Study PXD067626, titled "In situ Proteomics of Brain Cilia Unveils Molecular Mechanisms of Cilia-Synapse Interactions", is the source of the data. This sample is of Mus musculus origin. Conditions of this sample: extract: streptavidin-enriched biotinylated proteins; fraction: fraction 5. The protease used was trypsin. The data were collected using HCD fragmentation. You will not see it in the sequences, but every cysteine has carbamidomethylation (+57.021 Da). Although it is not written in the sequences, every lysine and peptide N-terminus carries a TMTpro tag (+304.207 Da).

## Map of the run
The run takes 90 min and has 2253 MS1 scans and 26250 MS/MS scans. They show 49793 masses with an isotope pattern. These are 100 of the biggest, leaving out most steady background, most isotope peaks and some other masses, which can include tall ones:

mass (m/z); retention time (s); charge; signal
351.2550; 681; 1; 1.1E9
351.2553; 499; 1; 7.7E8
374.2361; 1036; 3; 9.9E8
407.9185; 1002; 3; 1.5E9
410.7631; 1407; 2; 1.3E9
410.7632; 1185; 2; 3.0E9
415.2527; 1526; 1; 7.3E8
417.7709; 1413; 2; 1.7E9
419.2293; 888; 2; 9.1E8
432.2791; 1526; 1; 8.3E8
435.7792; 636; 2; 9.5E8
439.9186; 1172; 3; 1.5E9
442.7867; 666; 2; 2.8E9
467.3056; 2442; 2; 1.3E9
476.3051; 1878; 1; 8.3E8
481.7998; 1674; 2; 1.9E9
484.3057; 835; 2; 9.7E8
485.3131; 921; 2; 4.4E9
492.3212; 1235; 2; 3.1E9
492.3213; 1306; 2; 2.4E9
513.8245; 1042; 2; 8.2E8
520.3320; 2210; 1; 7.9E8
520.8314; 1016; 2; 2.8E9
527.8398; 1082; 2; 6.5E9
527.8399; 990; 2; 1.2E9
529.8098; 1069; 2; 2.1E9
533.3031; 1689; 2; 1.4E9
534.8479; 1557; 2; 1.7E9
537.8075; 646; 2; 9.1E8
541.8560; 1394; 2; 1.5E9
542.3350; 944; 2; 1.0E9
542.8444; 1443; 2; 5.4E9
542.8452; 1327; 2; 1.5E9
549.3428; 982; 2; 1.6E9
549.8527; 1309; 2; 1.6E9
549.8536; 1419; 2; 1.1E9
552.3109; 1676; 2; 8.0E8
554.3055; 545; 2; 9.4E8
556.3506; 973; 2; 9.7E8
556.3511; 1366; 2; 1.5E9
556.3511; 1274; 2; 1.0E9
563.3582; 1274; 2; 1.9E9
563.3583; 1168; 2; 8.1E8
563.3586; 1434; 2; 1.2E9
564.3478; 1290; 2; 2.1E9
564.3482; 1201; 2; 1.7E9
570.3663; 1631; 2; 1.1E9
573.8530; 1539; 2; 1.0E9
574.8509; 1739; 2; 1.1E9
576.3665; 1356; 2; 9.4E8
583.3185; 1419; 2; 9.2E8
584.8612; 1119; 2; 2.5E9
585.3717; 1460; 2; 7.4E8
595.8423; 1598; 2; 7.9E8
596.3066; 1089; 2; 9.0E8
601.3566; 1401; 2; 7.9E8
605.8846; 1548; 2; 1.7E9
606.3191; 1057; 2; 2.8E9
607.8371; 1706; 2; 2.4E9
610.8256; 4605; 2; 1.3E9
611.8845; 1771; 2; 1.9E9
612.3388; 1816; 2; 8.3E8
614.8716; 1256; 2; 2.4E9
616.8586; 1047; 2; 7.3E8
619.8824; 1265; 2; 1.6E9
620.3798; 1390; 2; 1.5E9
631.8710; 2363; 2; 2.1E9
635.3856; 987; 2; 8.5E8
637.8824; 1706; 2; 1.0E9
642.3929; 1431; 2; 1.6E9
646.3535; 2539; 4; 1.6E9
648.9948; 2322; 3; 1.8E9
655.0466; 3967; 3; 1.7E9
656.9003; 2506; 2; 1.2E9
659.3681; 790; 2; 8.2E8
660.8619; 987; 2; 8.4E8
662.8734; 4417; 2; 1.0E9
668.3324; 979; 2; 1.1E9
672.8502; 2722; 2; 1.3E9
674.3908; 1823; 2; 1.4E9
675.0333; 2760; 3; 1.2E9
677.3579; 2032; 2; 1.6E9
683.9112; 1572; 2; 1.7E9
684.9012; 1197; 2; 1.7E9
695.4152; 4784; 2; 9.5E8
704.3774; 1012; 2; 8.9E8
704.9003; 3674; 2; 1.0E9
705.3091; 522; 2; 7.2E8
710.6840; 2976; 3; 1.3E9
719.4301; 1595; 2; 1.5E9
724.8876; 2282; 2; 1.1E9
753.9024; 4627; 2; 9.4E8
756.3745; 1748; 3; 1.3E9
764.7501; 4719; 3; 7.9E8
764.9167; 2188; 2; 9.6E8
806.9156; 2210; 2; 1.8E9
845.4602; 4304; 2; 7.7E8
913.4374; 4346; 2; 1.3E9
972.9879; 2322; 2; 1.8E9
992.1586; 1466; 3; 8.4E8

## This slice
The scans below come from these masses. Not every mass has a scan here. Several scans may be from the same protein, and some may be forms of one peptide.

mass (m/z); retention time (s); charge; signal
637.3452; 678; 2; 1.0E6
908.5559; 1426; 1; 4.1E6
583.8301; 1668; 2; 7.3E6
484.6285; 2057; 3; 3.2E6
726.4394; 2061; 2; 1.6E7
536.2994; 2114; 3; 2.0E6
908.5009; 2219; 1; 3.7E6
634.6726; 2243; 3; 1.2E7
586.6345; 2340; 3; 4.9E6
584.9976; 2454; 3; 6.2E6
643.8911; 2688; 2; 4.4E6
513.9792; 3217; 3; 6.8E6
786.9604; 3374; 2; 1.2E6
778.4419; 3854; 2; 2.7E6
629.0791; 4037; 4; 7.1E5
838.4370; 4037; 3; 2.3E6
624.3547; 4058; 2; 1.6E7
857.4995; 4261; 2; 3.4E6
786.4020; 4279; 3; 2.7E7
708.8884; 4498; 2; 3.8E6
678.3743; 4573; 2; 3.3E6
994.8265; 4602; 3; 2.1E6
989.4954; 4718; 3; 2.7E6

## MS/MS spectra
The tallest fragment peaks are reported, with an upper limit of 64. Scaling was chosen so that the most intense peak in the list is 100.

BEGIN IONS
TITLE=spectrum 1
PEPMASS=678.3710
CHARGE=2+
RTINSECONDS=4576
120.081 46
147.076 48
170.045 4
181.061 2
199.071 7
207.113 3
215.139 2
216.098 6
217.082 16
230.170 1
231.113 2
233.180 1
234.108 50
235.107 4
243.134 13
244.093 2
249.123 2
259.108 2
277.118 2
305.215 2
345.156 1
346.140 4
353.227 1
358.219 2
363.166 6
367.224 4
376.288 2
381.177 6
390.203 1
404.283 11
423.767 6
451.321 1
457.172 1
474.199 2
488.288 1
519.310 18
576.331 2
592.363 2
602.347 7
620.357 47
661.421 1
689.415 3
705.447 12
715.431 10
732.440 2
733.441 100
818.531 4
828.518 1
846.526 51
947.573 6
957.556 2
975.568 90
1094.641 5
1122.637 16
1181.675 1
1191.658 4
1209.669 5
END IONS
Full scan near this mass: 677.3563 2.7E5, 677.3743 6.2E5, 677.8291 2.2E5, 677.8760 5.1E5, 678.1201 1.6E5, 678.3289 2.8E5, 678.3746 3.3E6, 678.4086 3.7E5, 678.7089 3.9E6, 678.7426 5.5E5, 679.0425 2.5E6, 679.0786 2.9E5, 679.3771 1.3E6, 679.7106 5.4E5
Suggested sequence: VDTILEFSQ 99%
Protein: Exportin-1 (Xpo1, Q6P5F9)
Assigned peaks:
- 147.076: y1
- 234.108: y2
- 381.177: y3
- 404.283: b1
- 519.310: b2
- 620.357: b3
- 733.441: b4
- 846.526: b5
- 975.568: b6
- 1122.637: b7
- 1209.669: b8
- 216.098: y2-H2O
- 217.082: y2-NH3
- 363.166: y3-H2O
- 602.347: b3-H2O
- 715.431: b4-H2O
- 828.518: b5-H2O
- 957.556: b6-H2O
- 1191.658: b8-H2O
- 376.288: a1
- 592.363: a3
- 705.447: a4
- 818.531: a5
- 947.573: a6
- 1094.641: a7
- 1181.675: a8
- 207.113: int FS-CO
- 215.139: int TI
- 235.107: int FS
- 243.134: int LE
- 249.123: int EF-CO
- 259.108: int EF-H2O
- 277.118: int EF
- 390.203: int LEF
- 120.081: immonium F
- 305.215: cleaved tag

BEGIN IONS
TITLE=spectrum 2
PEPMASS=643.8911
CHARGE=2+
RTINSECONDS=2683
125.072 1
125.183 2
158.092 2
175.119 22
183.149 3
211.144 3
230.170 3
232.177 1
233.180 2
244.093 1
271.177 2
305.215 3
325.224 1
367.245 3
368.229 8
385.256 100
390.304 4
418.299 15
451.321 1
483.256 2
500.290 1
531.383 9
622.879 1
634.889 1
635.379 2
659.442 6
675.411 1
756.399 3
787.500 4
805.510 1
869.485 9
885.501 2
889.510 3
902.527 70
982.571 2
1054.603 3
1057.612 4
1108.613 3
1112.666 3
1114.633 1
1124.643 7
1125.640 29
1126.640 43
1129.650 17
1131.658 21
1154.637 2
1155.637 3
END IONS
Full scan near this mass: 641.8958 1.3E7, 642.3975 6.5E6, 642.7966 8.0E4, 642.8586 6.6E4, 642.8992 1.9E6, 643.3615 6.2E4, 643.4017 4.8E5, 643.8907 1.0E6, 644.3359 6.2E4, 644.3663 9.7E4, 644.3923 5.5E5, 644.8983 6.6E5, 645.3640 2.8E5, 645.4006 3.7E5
Suggested sequence: IIQQDPLR 99%
Protein: Long-chain fatty acid transport protein 4 (Slc27a4, Q91VE0)
Assigned peaks:
- 175.119: y1
- 385.256: y3
- 756.399: y6
- 869.485: y7
- 418.299: b1
- 531.383: b2
- 659.442: b3
- 787.500: b4
- 902.527: b5
- 1112.666: b7
- 158.092: y1-NH3
- 271.177: y2-NH3
- 367.245: y3-H2O
- 368.229: y3-NH3
- 483.256: y4-NH3
- 885.501: b5-NH3
- 390.304: a1
- 634.889: p-H2O^2
- 635.379: p-NH3^2
- 183.149: int PL-CO
- 211.144: int PL
- 244.093: int QD
- 305.215: cleaved tag

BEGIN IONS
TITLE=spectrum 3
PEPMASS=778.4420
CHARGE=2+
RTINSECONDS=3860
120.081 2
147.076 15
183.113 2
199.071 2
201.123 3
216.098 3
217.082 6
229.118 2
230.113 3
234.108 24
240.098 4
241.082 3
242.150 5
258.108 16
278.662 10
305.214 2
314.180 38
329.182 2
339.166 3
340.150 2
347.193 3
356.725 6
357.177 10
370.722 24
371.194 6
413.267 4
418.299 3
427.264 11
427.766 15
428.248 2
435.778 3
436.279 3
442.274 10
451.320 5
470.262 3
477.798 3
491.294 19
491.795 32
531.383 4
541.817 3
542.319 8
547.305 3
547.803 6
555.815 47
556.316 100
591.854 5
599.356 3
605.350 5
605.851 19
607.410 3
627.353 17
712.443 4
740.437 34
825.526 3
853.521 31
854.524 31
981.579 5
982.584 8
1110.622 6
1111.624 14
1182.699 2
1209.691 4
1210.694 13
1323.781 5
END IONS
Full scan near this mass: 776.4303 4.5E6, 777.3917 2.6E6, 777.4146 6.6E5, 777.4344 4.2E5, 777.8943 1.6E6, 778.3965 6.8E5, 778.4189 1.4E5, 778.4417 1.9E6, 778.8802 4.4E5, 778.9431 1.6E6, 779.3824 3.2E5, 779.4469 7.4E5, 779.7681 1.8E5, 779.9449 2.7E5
Suggested sequence: HNALIQEVISQ 99%
Protein: Cullin-2 (Cul2, Q9D4H8)
Assigned peaks:
- 147.076: y1
- 234.108: y2
- 347.193: y3
- 442.274: b1
- 556.316: b2
- 627.353: b3
- 740.437: b4
- 853.521: b5
- 427.264: b5^2
- 981.579: b6
- 491.294: b6^2
- 1110.622: b7
- 555.815: b7^2
- 1209.691: b8
- 605.350: b8^2
- 216.098: y2-H2O
- 217.082: y2-NH3
- 329.182: y3-H2O
- 428.248: y4-H2O
- 547.305: b7-NH3^2
- 599.356: a3
- 712.443: a4
- 825.526: a5
- 183.113: int IS-H2O
- 201.123: int IS
- 229.118: int EV
- 230.113: int QE-CO
- 240.098: int QE-H2O
- 242.150: int IQ
- 258.108: int QE
- 339.166: int QEV-H2O
- 357.177: int QEV
- 371.194: int IQE
- 470.262: int IQEV
- 305.214: cleaved tag
- 854.524: b5 isotope

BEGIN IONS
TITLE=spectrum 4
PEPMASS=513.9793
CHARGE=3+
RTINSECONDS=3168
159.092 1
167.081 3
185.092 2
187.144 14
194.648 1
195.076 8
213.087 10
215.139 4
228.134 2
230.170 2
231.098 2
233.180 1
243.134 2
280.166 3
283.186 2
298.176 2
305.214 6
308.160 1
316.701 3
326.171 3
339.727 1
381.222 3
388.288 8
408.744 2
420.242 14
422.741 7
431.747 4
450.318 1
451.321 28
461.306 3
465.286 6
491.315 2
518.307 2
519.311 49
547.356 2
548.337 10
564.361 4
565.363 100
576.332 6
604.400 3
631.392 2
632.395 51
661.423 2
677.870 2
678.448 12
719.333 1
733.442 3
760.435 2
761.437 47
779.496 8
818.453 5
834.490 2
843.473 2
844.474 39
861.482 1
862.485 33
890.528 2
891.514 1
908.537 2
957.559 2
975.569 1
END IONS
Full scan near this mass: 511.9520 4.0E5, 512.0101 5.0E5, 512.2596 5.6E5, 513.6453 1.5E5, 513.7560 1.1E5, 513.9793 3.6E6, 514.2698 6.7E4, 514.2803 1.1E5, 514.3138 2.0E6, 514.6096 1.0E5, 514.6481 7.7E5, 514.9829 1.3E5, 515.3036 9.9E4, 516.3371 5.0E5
Suggested sequence: DVIETINK 99%
Protein: 1-phosphatidylinositol 4,5-bisphosphate phosphodiesterase eta-2 (Plch2, A2AP18)
Assigned peaks:
- 451.321: y1
- 565.363: y2
- 283.186: y2^2
- 678.448: y3
- 339.727: y3^2
- 779.496: y4
- 908.537: y5
- 420.242: b1
- 519.311: b2
- 632.395: b3
- 761.437: b4
- 862.485: b5
- 975.569: b6
- 547.356: y2-H2O
- 548.337: y2-NH3
- 661.423: y3-NH3
- 890.528: y5-H2O
- 891.514: y5-NH3
- 844.474: b5-H2O
- 957.559: b6-H2O
- 491.315: a2
- 604.400: a3
- 733.442: a4
- 834.490: a5
- 187.144: int TI-CO
- 213.087: int ET-H2O
- 215.139: int TI
- 228.134: int IN
- 231.098: int ET
- 243.134: int IE
- 305.214: cleaved tag

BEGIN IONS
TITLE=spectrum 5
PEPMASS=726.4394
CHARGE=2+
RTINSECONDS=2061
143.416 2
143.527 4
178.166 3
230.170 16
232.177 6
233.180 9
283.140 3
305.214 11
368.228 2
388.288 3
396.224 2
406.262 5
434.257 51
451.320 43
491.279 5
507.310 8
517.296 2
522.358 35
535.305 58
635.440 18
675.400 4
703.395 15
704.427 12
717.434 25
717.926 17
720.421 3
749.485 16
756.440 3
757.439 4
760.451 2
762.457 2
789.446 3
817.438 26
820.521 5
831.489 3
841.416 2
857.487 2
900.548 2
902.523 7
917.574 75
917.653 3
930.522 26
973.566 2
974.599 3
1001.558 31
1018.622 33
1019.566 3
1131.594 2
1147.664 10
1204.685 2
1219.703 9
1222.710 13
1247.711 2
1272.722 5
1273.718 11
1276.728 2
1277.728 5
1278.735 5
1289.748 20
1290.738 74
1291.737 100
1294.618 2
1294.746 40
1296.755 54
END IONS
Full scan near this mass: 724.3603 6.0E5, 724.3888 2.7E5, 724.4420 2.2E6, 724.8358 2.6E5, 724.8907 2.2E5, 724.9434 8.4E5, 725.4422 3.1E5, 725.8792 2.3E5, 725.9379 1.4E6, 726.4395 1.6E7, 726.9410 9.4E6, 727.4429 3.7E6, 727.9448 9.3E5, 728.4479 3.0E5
Suggested sequence: ETPANLAK 99%
Protein: Phenylalanine--tRNA ligase beta subunit (Farsb, Q9WUA2)
Assigned peaks:
- 451.320: y1
- 522.358: y2
- 635.440: y3
- 749.485: y4
- 820.521: y5
- 917.574: y6
- 1018.622: y7
- 434.257: b1
- 535.305: b2
- 703.395: b4
- 817.438: b5
- 930.522: b6
- 1001.558: b7
- 900.548: y6-NH3
- 517.296: b2-H2O
- 406.262: a1
- 507.310: a2
- 675.400: a4
- 789.446: a5
- 902.523: a6
- 973.566: a7
- 717.434: p-H2O^2
- 717.926: p-NH3^2
- 283.140: int PAN
- 396.224: int PANL
- 305.214: cleaved tag

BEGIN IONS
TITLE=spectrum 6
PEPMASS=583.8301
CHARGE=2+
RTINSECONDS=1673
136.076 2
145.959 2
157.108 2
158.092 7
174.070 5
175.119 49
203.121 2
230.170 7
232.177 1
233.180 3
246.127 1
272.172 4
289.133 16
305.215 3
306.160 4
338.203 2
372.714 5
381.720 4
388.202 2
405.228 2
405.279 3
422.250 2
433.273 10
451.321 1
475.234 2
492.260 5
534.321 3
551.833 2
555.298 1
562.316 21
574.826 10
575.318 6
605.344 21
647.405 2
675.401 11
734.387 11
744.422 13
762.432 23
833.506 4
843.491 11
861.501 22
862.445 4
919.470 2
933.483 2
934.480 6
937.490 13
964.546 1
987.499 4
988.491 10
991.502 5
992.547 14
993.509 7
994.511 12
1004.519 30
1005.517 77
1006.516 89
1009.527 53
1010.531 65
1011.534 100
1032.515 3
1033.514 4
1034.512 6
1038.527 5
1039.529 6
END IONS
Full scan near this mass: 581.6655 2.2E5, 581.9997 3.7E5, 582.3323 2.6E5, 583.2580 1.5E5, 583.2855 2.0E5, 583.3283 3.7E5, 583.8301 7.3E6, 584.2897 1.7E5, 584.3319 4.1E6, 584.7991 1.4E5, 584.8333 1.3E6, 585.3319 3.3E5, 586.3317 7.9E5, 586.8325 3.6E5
Suggested sequence: QELSVMR 45% or EQLSVMR 25% or none of these 30%
Two adjacent residues could be the other way round.
Assigned peaks (first sequence):
- 175.119: y1
- 306.160: y2
- 405.228: y3
- 492.260: y4
- 605.344: y5
- 734.387: y6
- 433.273: b1
- 562.316: b2
- 675.401: b3
- 762.432: b4
- 861.501: b5
- 992.547: b6
- 157.108: y1-H2O
- 158.092: y1-NH3
- 289.133: y2-NH3
- 388.202: y3-NH3
- 475.234: y4-NH3
- 744.422: b4-H2O
- 843.491: b5-H2O
- 405.279: a1
- 534.321: a2
- 647.405: a3
- 833.506: a5
- 964.546: a6
- 574.826: p-H2O^2
- 575.318: p-NH3^2
- 305.215: cleaved tag

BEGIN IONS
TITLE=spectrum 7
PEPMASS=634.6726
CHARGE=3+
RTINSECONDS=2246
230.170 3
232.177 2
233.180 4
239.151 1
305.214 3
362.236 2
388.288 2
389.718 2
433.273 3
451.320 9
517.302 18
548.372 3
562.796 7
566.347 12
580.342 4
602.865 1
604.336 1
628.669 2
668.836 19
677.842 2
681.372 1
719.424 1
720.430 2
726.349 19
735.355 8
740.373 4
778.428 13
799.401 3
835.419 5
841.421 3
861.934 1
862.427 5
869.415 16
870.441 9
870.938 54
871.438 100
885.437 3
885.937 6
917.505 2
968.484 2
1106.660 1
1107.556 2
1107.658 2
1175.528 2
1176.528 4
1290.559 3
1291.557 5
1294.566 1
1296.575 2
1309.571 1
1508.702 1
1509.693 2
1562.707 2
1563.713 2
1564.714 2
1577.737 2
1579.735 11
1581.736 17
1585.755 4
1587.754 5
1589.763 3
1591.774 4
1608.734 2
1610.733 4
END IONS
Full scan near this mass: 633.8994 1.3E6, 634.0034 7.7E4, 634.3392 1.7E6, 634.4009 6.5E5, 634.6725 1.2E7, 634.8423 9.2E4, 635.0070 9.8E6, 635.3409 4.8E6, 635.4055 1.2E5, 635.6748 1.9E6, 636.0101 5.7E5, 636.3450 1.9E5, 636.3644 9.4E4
Suggested sequence: GAFCEVRPDDK 99%
Protein: Protein O-GlcNAcase (Oga, Q9EQQ9)
Assigned peaks:
- 451.320: y1
- 566.347: y2
- 681.372: y3
- 778.428: y4
- 389.718: y4^2
- 517.302: y6^2
- 362.236: b1
- 433.273: b2
- 580.342: b3
- 740.373: b4
- 869.415: b5
- 968.484: b6
- 562.796: b7^2
- 668.836: b9^2
- 726.349: b10^2
- 917.505: y5-NH3
- 1107.556: b7-NH3
- 841.421: a5
- 628.669: p-H2O^3
- 305.214: cleaved tag

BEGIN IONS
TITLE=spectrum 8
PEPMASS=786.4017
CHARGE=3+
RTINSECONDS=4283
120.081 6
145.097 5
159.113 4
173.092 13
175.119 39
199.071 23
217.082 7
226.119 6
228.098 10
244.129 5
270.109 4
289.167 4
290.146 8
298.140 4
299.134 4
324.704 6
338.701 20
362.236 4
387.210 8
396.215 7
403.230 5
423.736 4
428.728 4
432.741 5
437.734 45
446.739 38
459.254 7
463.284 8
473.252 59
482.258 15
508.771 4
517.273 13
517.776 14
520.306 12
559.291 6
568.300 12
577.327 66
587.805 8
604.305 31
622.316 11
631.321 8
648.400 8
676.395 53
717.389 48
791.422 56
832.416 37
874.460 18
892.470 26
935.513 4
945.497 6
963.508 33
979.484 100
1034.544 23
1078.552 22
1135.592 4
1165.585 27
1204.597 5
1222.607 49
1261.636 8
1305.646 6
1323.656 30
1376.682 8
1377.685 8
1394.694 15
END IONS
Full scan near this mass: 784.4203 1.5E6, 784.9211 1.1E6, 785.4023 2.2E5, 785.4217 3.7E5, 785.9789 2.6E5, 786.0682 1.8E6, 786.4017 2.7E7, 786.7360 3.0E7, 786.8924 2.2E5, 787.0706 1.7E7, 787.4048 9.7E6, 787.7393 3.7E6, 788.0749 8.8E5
Suggested sequence: GTGGVDTAATGSVFDISNLDR 99%
Protein: Creatine kinase U-type, mitochondrial (Ckmt1, P30275)
Assigned peaks:
- 175.119: y1
- 290.146: y2
- 403.230: y3
- 517.273: y4
- 604.305: y5
- 717.389: y6
- 832.416: y7
- 979.484: y8
- 1078.552: y9
- 1165.585: y10
- 1222.607: y11
- 1323.656: y12
- 1394.694: y13
- 362.236: b1
- 463.284: b2
- 520.306: b3
- 577.327: b4
- 676.395: b5
- 791.422: b6
- 892.470: b7
- 963.508: b8
- 1034.544: b9
- 1135.592: b10
- 1204.597: y11-H2O
- 1305.646: y12-H2O
- 1376.682: y13-H2O
- 874.460: b7-H2O
- 945.497: b8-H2O
- 1261.636: b12-H2O
- 648.400: a5
- 935.513: a8
- 145.097: int TA-CO
- 173.092: int TA
- 199.071: int DT-H2O
- 217.082: int DT
- 226.119: int TAA-H2O
- 244.129: int TAA
- 120.081: immonium F
- 1377.685: y13-H2O isotope

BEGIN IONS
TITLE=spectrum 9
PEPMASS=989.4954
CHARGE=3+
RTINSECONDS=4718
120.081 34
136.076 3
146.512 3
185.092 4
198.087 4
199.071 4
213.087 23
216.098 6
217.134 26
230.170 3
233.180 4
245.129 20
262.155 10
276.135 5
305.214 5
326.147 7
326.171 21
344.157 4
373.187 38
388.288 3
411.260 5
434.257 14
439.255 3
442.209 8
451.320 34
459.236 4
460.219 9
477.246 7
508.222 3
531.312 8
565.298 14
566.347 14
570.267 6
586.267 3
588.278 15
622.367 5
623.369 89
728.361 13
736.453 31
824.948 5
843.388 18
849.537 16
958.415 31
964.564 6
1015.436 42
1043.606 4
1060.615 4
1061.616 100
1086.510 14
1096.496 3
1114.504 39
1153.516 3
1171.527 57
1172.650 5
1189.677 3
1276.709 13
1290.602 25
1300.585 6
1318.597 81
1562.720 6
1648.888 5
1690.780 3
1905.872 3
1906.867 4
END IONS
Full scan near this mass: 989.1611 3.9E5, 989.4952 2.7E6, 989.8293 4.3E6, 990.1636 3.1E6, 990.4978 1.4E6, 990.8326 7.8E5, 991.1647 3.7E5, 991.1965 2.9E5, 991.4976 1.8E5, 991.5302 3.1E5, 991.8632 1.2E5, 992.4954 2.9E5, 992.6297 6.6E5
Suggested sequence: EMYDDGVGFPFQSQPDLIGDK 99%
Protein: Protein O-GlcNAcase (Oga, Q9EQQ9)
Assigned peaks:
- 451.320: y1
- 566.347: y2
- 623.369: y3
- 736.453: y4
- 849.537: y5
- 964.564: y6
- 1061.616: y7
- 531.312: y7^2
- 1189.677: y8
- 1276.709: y9
- 1648.888: y12
- 824.948: y12^2
- 434.257: b1
- 565.298: b2
- 728.361: b3
- 843.388: b4
- 958.415: b5
- 1015.436: b6
- 1114.504: b7
- 1171.527: b8
- 1318.597: b9
- 1562.720: b11
- 1690.780: b12
- 1905.872: b14
- 1043.606: y7-H2O
- 1172.650: y8-NH3
- 1096.496: b7-H2O
- 1153.516: b8-H2O
- 1300.585: b9-H2O
- 1086.510: a7
- 1290.602: a9
- 185.092: int PD-CO
- 198.087: int QS-H2O
- 213.087: int PD
- 216.098: int QS
- 217.134: int FP-CO
- 245.129: int FP
- 276.135: int FQ
- 326.147: int QSQ-H2O
- 326.171: int PDL
- 344.157: int QSQ
- 373.187: int PFQ
- 439.255: int PDLI
- 460.219: int PFQS
- 588.278: int PFQSQ
- 120.081: immonium F
- 136.076: immonium Y
- 305.214: cleaved tag
- 1906.867: b14 isotope

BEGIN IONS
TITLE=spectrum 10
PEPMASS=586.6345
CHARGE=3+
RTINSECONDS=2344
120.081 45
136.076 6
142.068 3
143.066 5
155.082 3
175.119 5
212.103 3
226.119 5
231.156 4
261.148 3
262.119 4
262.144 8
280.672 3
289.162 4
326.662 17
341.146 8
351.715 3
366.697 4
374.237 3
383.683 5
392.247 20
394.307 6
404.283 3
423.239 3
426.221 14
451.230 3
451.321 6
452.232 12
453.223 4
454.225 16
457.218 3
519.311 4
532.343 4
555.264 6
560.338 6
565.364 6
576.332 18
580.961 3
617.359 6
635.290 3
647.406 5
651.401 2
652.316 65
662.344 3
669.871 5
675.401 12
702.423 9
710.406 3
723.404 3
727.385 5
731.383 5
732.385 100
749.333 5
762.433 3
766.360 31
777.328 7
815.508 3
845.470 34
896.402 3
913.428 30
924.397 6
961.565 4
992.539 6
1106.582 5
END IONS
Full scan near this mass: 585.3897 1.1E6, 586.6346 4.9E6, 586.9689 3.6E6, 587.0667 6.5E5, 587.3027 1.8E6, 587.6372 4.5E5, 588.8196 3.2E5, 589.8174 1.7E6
Suggested sequence: SPAGDIFNPEHNR 99%
Protein: 1-phosphatidylinositol 4,5-bisphosphate phosphodiesterase eta-2 (Plch2, A2AP18)
Assigned peaks:
- 175.119: y1
- 289.162: y2
- 426.221: y3
- 555.264: y4
- 652.316: y5
- 326.662: y5^2
- 766.360: y6
- 383.683: y6^2
- 913.428: y7
- 457.218: y7^2
- 392.247: b1
- 560.338: b3
- 617.359: b4
- 732.385: b5
- 845.470: b6
- 992.539: b7
- 1106.582: b8
- 749.333: y6-NH3
- 896.402: y7-NH3
- 532.343: a3
- 580.961: p-NH3^3
- 212.103: int NP
- 226.119: int PAG
- 262.119: int FN
- 341.146: int NPE
- 120.081: immonium F

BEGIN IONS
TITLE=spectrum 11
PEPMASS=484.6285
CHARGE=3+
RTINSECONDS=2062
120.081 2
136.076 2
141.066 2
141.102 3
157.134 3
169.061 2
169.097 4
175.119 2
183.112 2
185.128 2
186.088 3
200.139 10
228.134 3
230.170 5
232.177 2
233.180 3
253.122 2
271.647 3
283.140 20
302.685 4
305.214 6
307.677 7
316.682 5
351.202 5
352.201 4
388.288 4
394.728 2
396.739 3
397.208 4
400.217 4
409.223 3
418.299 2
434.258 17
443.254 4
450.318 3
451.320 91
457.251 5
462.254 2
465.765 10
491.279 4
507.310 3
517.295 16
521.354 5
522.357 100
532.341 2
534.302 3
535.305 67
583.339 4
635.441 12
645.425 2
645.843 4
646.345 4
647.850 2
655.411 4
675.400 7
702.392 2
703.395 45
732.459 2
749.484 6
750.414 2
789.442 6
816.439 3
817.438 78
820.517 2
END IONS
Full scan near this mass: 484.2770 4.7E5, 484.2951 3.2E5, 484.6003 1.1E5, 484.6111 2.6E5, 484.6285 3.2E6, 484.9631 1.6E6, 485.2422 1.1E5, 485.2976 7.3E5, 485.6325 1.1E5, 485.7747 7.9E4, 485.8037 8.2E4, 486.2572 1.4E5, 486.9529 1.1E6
Same neutral mass as scan 5, at another charge and at about the same time. Shared peaks include that scan's b2, b4, b5, y1, y2, y3, y4 and y5.
Suggested sequence: ETPANLAK 99%
Protein: Phenylalanine--tRNA ligase beta subunit (Farsb, Q9WUA2)
Assigned peaks:
- 451.320: y1
- 522.357: y2
- 635.441: y3
- 749.484: y4
- 820.517: y5
- 434.258: b1
- 535.305: b2
- 703.395: b4
- 817.438: b5
- 732.459: y4-NH3
- 517.295: b2-H2O
- 507.310: a2
- 675.400: a4
- 789.442: a5
- 141.102: int PA-CO
- 157.134: int LA-CO
- 169.097: int PA
- 185.128: int LA
- 186.088: int AN
- 200.139: int NL-CO
- 228.134: int NL
- 283.140: int PAN
- 305.214: cleaved tag

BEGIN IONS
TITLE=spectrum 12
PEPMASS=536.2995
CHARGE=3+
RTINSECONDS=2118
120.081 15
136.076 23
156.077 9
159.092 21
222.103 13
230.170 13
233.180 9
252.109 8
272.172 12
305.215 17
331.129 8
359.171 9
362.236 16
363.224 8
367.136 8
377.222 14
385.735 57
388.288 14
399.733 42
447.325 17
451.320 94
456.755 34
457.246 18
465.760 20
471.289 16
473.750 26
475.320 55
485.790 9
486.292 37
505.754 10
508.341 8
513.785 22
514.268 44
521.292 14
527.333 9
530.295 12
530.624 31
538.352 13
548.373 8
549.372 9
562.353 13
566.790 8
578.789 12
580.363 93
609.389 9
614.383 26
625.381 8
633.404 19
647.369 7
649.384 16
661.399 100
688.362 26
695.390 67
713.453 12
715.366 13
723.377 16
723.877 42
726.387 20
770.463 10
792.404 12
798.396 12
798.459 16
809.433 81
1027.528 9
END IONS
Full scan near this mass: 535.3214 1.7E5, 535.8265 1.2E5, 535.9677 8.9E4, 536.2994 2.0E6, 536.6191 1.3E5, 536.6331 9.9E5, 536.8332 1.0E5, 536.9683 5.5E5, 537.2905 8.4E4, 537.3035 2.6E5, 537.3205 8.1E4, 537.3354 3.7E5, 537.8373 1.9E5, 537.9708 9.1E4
Suggested sequence: GIWHNN[Deamidated]EK 99%
Protein: Creatine kinase U-type, mitochondrial (Ckmt1, P30275)
Assigned peaks:
- 451.320: y1
- 580.363: y2
- 695.390: y3
- 809.433: y4
- 473.750: y5^2
- 566.790: y6^2
- 362.236: b1
- 475.320: b2
- 661.399: b3
- 798.459: b4
- 399.733: b4^2
- 456.755: b5^2
- 1027.528: b6
- 514.268: b6^2
- 578.789: b7^2
- 562.353: y2-H2O
- 792.404: y4-NH3
- 505.754: b6-NH3^2
- 447.325: a2
- 633.404: a3
- 770.463: a4
- 530.295: p-H2O^3
- 530.624: p-NH3^3
- 252.109: int HN
- 367.136: int HNN[Deamidated]
- 159.092: immonium W
- 305.215: cleaved tag

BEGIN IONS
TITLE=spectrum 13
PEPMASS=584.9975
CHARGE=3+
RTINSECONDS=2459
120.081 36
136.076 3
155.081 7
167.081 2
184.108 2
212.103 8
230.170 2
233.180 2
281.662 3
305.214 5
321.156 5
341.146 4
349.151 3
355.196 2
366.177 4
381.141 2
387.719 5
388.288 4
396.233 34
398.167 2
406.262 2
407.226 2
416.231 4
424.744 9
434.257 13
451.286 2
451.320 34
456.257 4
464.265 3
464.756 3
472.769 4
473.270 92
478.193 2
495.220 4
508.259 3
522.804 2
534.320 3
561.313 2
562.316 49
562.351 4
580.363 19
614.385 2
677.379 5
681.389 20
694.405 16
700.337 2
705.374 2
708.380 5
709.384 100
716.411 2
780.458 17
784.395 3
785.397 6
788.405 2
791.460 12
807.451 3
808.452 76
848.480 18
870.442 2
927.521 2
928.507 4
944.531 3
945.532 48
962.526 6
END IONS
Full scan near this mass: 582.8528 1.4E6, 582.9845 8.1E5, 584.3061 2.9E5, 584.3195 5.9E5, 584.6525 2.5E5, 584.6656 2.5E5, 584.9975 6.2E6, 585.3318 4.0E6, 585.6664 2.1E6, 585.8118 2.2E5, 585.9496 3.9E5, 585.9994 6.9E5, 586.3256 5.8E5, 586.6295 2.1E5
Suggested sequence: EQFVPGPNEK 99%
Protein: Protein O-GlcNAcase (Oga, Q9EQQ9)
Assigned peaks:
- 451.320: y1
- 580.363: y2
- 694.405: y3
- 791.460: y4
- 396.233: y4^2
- 848.480: y5
- 424.744: y5^2
- 945.532: y6
- 473.270: y6^2
- 522.804: y7^2
- 434.257: b1
- 562.316: b2
- 709.384: b3
- 808.452: b4
- 962.526: b6
- 562.351: y2-H2O
- 677.379: y3-NH3
- 387.719: y4-NH3^2
- 416.231: y5-NH3^2
- 927.521: y6-H2O
- 928.507: y6-NH3
- 464.265: y6-H2O^2
- 464.756: y6-NH3^2
- 406.262: a1
- 534.320: a2
- 681.389: a3
- 780.458: a4
- 155.081: int PG
- 184.108: int PN-CO
- 212.103: int PN
- 341.146: int PNE
- 366.177: int PGPN
- 398.167: int GPNE
- 495.220: int PGPNE
- 120.081: immonium F
- 305.214: cleaved tag

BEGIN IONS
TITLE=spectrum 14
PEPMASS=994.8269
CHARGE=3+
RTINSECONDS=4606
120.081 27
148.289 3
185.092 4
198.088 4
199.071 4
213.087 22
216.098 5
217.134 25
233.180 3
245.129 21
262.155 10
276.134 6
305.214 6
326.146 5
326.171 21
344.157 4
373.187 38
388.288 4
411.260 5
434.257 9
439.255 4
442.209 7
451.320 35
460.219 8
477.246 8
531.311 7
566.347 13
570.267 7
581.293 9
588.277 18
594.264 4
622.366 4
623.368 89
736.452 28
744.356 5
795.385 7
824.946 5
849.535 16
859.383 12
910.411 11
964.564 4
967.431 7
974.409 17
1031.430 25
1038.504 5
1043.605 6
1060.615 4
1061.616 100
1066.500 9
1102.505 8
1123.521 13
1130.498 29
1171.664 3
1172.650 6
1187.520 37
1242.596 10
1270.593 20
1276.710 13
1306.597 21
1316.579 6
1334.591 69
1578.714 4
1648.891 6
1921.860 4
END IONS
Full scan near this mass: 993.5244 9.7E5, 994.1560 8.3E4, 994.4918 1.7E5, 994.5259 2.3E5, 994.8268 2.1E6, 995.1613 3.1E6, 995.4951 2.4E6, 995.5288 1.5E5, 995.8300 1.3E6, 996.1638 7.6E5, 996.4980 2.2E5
Compared with scan 9, the neutral mass is about 15.99 Da heavier. Shared peaks include scan 9's y4, y5, y6, y7, y7^2, y9, y12 and y12^2. Moved by the same mass: that scan's b2 to 581.293, b3 to 744.356, b4 to 859.383, b5 to 974.409, b6 to 1031.430.
Suggested sequence: EM[Oxidation]YDDGVGFPFQSQPDLIGDK 99%
Protein: Protein O-GlcNAcase (Oga, Q9EQQ9)
Assigned peaks:
- 451.320: y1
- 566.347: y2
- 623.368: y3
- 736.452: y4
- 849.535: y5
- 964.564: y6
- 1061.616: y7
- 531.311: y7^2
- 1276.710: y9
- 1648.891: y12
- 824.946: y12^2
- 434.257: b1
- 581.293: b2
- 744.356: b3
- 859.383: b4
- 974.409: b5
- 1031.430: b6
- 1130.498: b7
- 1187.520: b8
- 1334.591: b9
- 1578.714: b11
- 1921.860: b14
- 1043.605: y7-H2O
- 1171.664: y8-H2O
- 1172.650: y8-NH3
- 795.385: b4-CH4SO
- 910.411: b5-CH4SO
- 967.431: b6-CH4SO
- 1066.500: b7-CH4SO
- 1123.521: b8-CH4SO
- 1270.593: b9-CH4SO
- 1316.579: b9-H2O
- 1102.505: a7
- 1306.597: a9
- 185.092: int PD-CO
- 198.088: int QS-H2O
- 213.087: int PD
- 216.098: int QS
- 217.134: int FP-CO
- 245.129: int FP
- 276.134: int FQ
- 326.146: int QSQ-H2O
- 326.171: int PDL
- 344.157: int QSQ
- 373.187: int PFQ
- 439.255: int PDLI
- 460.219: int PFQS
- 588.277: int PFQSQ
- 120.081: immonium F
- 305.214: cleaved tag

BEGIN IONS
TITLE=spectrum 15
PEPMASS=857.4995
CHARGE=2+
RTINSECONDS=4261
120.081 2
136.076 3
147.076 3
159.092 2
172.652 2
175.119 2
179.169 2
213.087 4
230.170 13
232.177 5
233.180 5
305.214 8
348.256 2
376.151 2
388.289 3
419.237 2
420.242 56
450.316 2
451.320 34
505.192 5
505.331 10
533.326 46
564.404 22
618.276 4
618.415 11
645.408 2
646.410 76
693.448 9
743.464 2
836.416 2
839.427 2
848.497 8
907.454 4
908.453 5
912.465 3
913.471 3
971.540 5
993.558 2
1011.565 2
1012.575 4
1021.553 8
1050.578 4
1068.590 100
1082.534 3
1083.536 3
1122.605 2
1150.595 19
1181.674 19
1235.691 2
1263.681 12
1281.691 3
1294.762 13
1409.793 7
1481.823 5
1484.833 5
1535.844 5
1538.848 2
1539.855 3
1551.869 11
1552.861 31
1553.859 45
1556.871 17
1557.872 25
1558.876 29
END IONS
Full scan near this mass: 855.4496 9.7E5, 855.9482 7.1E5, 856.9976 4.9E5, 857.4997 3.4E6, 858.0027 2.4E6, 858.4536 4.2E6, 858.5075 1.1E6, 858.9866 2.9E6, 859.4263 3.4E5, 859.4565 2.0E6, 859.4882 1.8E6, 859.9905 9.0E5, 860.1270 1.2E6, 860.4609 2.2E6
Suggested sequence: DILPDYELK 99%
Protein: Gamma-aminobutyric acid type B receptor subunit 1 (Gabbr1, Q9WV18)
Assigned peaks:
- 451.320: y1
- 564.404: y2
- 693.448: y3
- 971.540: y5
- 1068.590: y6
- 1181.674: y7
- 1294.762: y8
- 420.242: b1
- 533.326: b2
- 646.410: b3
- 743.464: b4
- 1021.553: b6
- 1150.595: b7
- 1263.681: b8
- 1050.578: y6-H2O
- 505.331: a2
- 618.415: a3
- 993.558: a6
- 1122.605: a7
- 1235.691: a8
- 848.497: p-H2O^2
- 213.087: int PD
- 376.151: int PDY
- 505.192: int PDYE
- 618.276: int PDYEL
- 136.076: immonium Y
- 305.214: cleaved tag

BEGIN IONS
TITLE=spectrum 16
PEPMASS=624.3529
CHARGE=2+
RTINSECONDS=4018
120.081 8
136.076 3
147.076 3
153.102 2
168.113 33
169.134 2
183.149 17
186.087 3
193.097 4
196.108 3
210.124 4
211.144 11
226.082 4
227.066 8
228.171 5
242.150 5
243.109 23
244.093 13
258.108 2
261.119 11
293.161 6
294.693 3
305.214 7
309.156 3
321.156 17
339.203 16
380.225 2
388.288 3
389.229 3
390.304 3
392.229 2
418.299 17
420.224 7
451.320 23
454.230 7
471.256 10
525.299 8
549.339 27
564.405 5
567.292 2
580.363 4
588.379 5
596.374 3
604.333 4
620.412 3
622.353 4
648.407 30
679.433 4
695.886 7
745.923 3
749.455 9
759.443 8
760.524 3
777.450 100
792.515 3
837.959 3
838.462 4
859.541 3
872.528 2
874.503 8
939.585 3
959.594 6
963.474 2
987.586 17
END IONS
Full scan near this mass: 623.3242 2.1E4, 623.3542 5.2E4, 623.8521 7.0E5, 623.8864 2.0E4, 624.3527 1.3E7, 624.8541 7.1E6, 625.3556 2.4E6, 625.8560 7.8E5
Suggested sequence: LMVEPLQN 99%
Protein: Cullin-2 (Cul2, Q9D4H8)
Assigned peaks:
- 261.119: y2
- 471.256: y4
- 418.299: b1
- 549.339: b2
- 648.407: b3
- 777.450: b4
- 874.503: b5
- 987.586: b6
- 243.109: y2-H2O
- 244.093: y2-NH3
- 454.230: y4-NH3
- 759.443: b4-H2O
- 390.304: a1
- 620.412: a3
- 749.455: a4
- 959.594: a6
- 183.149: int PL-CO
- 211.144: int PL
- 242.150: int LQ
- 339.203: int PLQ
- 305.214: cleaved tag

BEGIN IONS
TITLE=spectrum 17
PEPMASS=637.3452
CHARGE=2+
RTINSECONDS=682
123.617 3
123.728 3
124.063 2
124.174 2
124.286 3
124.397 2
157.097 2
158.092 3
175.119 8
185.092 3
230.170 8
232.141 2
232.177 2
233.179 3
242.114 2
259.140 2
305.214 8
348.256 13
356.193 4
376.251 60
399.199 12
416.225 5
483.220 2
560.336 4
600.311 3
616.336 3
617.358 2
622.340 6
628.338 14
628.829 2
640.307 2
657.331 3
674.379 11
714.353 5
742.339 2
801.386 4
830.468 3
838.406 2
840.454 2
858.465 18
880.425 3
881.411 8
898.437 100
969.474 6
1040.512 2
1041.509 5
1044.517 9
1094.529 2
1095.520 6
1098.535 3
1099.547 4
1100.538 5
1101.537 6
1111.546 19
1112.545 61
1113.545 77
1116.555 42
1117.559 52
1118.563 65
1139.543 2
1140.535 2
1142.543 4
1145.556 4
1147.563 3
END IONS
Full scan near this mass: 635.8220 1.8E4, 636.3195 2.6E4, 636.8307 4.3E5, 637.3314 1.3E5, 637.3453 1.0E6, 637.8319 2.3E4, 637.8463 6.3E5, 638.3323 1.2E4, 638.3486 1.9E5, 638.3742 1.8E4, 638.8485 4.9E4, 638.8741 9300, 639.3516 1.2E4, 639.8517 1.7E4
Suggested sequence: APSGGPSPSGR 99%
Protein: Phosphatidylinositol 4,5-bisphosphate 5-phosphatase A (Inpp5j, P59644)
Assigned peaks:
- 175.119: y1
- 232.141: y2
- 416.225: y4
- 600.311: y6
- 657.331: y7
- 714.353: y8
- 801.386: y9
- 898.437: y10
- 376.251: b1
- 560.336: b3
- 617.358: b4
- 674.379: b5
- 858.465: b7
- 158.092: y1-NH3
- 399.199: y4-NH3
- 640.307: y7-NH3
- 880.425: y10-H2O
- 881.411: y10-NH3
- 840.454: b7-H2O
- 348.256: a1
- 830.468: a7
- 628.338: p-H2O^2
- 628.829: p-NH3^2
- 242.114: int PSG
- 483.220: int PSGGPS
- 305.214: cleaved tag

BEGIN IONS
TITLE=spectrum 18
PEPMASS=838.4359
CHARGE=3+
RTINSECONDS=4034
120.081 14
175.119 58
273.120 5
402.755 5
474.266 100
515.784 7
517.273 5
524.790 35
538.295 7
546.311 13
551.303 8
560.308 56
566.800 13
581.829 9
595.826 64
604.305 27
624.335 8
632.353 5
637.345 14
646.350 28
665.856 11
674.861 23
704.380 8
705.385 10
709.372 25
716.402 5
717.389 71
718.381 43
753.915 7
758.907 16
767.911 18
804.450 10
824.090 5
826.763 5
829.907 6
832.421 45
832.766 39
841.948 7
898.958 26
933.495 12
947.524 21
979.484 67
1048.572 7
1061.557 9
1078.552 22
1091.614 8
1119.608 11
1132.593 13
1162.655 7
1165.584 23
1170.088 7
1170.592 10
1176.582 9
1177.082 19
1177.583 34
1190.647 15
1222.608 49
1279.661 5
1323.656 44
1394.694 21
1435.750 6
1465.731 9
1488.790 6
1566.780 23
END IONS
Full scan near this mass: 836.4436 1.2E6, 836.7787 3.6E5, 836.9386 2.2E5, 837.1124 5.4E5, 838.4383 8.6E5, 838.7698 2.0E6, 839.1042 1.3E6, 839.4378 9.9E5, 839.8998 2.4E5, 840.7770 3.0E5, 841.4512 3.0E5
Relative to scan 8, this peptide measures about 156.10 Da heavier. Recurring here: that scan's y6, y7, y8, y9, y10, y11, y12 and y13. Shifted by that mass: scan 8's b6 to 947.524 (b7 here), b7 to 1048.572 (b8 here), b8 to 1119.608 (b9 here), b9 to 1190.647 (b10 here).
Suggested sequence: RGTGGVDTAATGSVFDISNLDR 99%
Protein: Creatine kinase U-type, mitochondrial (Ckmt1, P30275)
Assigned peaks:
- 175.119: y1
- 517.273: y4
- 604.305: y5
- 717.389: y6
- 832.421: y7
- 979.484: y8
- 1078.552: y9
- 1165.584: y10
- 1222.608: y11
- 1323.656: y12
- 1394.694: y13
- 1465.731: y14
- 1566.780: y15
- 947.524: b7
- 474.266: b7^2
- 1048.572: b8
- 524.790: b8^2
- 1119.608: b9
- 560.308: b9^2
- 1190.647: b10
- 595.826: b10^2
- 646.350: b11^2
- 674.861: b12^2
- 1435.750: b13
- 718.381: b13^2
- 767.911: b14^2
- 898.958: b16^2
- 1170.088: b21^2
- 273.120: y2-NH3
- 716.402: b5-NH3
- 515.784: b8-H2O^2
- 551.303: b9-H2O^2
- 637.345: b11-H2O^2
- 665.856: b12-H2O^2
- 709.372: b13-H2O^2
- 758.907: b14-H2O^2
- 1091.614: a9
- 1162.655: a10
- 832.766: p-NH3^3
- 120.081: immonium F
- 1170.592: b21^2 isotope

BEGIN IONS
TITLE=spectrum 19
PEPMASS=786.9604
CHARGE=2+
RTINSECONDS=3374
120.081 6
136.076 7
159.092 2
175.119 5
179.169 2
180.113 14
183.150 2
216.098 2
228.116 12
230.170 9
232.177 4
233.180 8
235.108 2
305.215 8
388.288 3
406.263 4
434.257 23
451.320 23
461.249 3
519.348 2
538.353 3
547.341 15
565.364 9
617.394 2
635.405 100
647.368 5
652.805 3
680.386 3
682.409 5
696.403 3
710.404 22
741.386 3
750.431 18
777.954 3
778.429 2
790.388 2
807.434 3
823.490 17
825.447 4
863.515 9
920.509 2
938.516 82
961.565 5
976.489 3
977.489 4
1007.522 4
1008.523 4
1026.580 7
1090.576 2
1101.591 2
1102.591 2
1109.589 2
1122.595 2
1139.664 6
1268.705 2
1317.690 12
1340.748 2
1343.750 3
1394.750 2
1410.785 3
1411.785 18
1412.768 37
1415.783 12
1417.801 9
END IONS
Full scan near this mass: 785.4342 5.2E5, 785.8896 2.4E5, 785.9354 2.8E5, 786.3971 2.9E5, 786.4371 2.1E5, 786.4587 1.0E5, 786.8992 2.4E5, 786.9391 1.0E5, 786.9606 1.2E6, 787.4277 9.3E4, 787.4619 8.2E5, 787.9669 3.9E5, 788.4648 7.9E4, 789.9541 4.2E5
Suggested sequence: ELYIDPSK 99%
Protein: NEDD8 ultimate buster 1 (Nub1, P54729)
Assigned peaks:
- 451.320: y1
- 538.353: y2
- 635.405: y3
- 750.431: y4
- 863.515: y5
- 1026.580: y6
- 1139.664: y7
- 434.257: b1
- 547.341: b2
- 710.404: b3
- 823.490: b4
- 938.516: b5
- 1122.595: b7
- 617.394: y3-H2O
- 920.509: b5-H2O
- 406.263: a1
- 519.348: a2
- 682.409: a3
- 777.954: p-H2O^2
- 136.076: immonium Y
- 305.215: cleaved tag

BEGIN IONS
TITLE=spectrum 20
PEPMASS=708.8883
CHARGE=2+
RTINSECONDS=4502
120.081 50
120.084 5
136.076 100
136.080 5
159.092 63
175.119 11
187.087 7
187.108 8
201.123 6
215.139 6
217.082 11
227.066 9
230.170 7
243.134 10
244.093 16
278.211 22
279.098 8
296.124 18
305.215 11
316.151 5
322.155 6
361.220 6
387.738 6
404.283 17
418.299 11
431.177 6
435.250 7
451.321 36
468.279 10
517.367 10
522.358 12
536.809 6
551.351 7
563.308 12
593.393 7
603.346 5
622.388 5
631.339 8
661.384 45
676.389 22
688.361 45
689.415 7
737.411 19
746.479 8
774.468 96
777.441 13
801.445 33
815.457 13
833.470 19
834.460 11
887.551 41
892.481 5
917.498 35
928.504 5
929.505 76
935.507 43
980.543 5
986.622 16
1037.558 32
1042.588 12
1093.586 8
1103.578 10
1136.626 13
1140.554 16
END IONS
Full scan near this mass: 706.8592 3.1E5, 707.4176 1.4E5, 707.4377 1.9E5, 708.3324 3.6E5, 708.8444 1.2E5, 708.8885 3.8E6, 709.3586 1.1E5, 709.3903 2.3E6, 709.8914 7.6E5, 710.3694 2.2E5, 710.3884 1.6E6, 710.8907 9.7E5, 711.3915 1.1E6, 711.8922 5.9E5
Suggested sequence: YYGLQILEN 95%
Protein: Exportin-1 (Xpo1, Q6P5F9)
Assigned peaks:
- 468.279: b1
- 631.339: b2
- 688.361: b3
- 801.445: b4
- 929.505: b5
- 1042.588: b6
- 244.093: y2-H2O
- 603.346: a2
- 136.076: immonium Y
- 305.215: cleaved tag

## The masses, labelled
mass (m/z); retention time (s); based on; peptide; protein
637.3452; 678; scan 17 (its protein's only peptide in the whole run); APSGGPSPSGR; Inpp5j (rests on one peptide)
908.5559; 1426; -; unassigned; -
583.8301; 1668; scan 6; QELSVMR (only a guess); -
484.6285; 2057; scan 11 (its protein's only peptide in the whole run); ETPANLAK; Farsb (rests on one peptide)
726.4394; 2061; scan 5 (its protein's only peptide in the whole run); ETPANLAK; Farsb (rests on one peptide)
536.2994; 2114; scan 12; GIWHNN[Deamidated]EK; Ckmt1
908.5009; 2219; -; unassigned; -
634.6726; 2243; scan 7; GAFCEVRPDDK; Oga
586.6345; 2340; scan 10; SPAGDIFNPEHNR; Plch2
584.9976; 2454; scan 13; EQFVPGPNEK; Oga
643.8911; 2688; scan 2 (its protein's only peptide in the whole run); IIQQDPLR; Slc27a4 (rests on one peptide)
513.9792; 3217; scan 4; DVIETINK; Plch2
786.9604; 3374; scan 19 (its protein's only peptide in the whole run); ELYIDPSK; Nub1 (rests on one peptide)
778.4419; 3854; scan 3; HNALIQEVISQ; Cul2
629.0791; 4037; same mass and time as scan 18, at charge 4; RGTGGVDTAATGSVFDISNLDR; Ckmt1
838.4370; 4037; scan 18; RGTGGVDTAATGSVFDISNLDR; Ckmt1
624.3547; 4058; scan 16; LMVEPLQN; Cul2
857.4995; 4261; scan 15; DILPDYELK; Gabbr1
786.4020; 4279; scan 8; GTGGVDTAATGSVFDISNLDR; Ckmt1
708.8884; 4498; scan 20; YYGLQILEN; Xpo1
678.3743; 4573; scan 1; VDTILEFSQ; Xpo1
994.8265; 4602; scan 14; EM[Oxidation]YDDGVGFPFQSQPDLIGDK; Oga
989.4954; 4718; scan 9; EMYDDGVGFPFQSQPDLIGDK; Oga

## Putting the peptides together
- Scans 1 and 20: 2 peptides of Exportin-1 (Xpo1, Q6P5F9). These scans cover residues 63-71 and 77-85 of its 1071 residues.
- Scans 3 and 16: 2 peptides of Cullin-2 (Cul2, Q9D4H8). These scans cover residues 150-157 and 696-706 of its 745 residues.
- Scans 4 and 10: 2 peptides of 1-phosphatidylinositol 4,5-bisphosphate phosphodiesterase eta-2 (Plch2, A2AP18). These scans cover residues 385-397 and 472-479 of its 1501 residues.
- Scans 7, 9, 13 and 14: 3 peptides of Protein O-GlcNAcase (Oga, Q9EQQ9). These scans cover residues 536-545, 734-754 and 875-885 of its 916 residues.
- Scans 8, 12 and 18: 3 peptides of Creatine kinase U-type, mitochondrial (Ckmt1, P30275). These scans cover residues 250-257 and 354-375 of its 418 residues.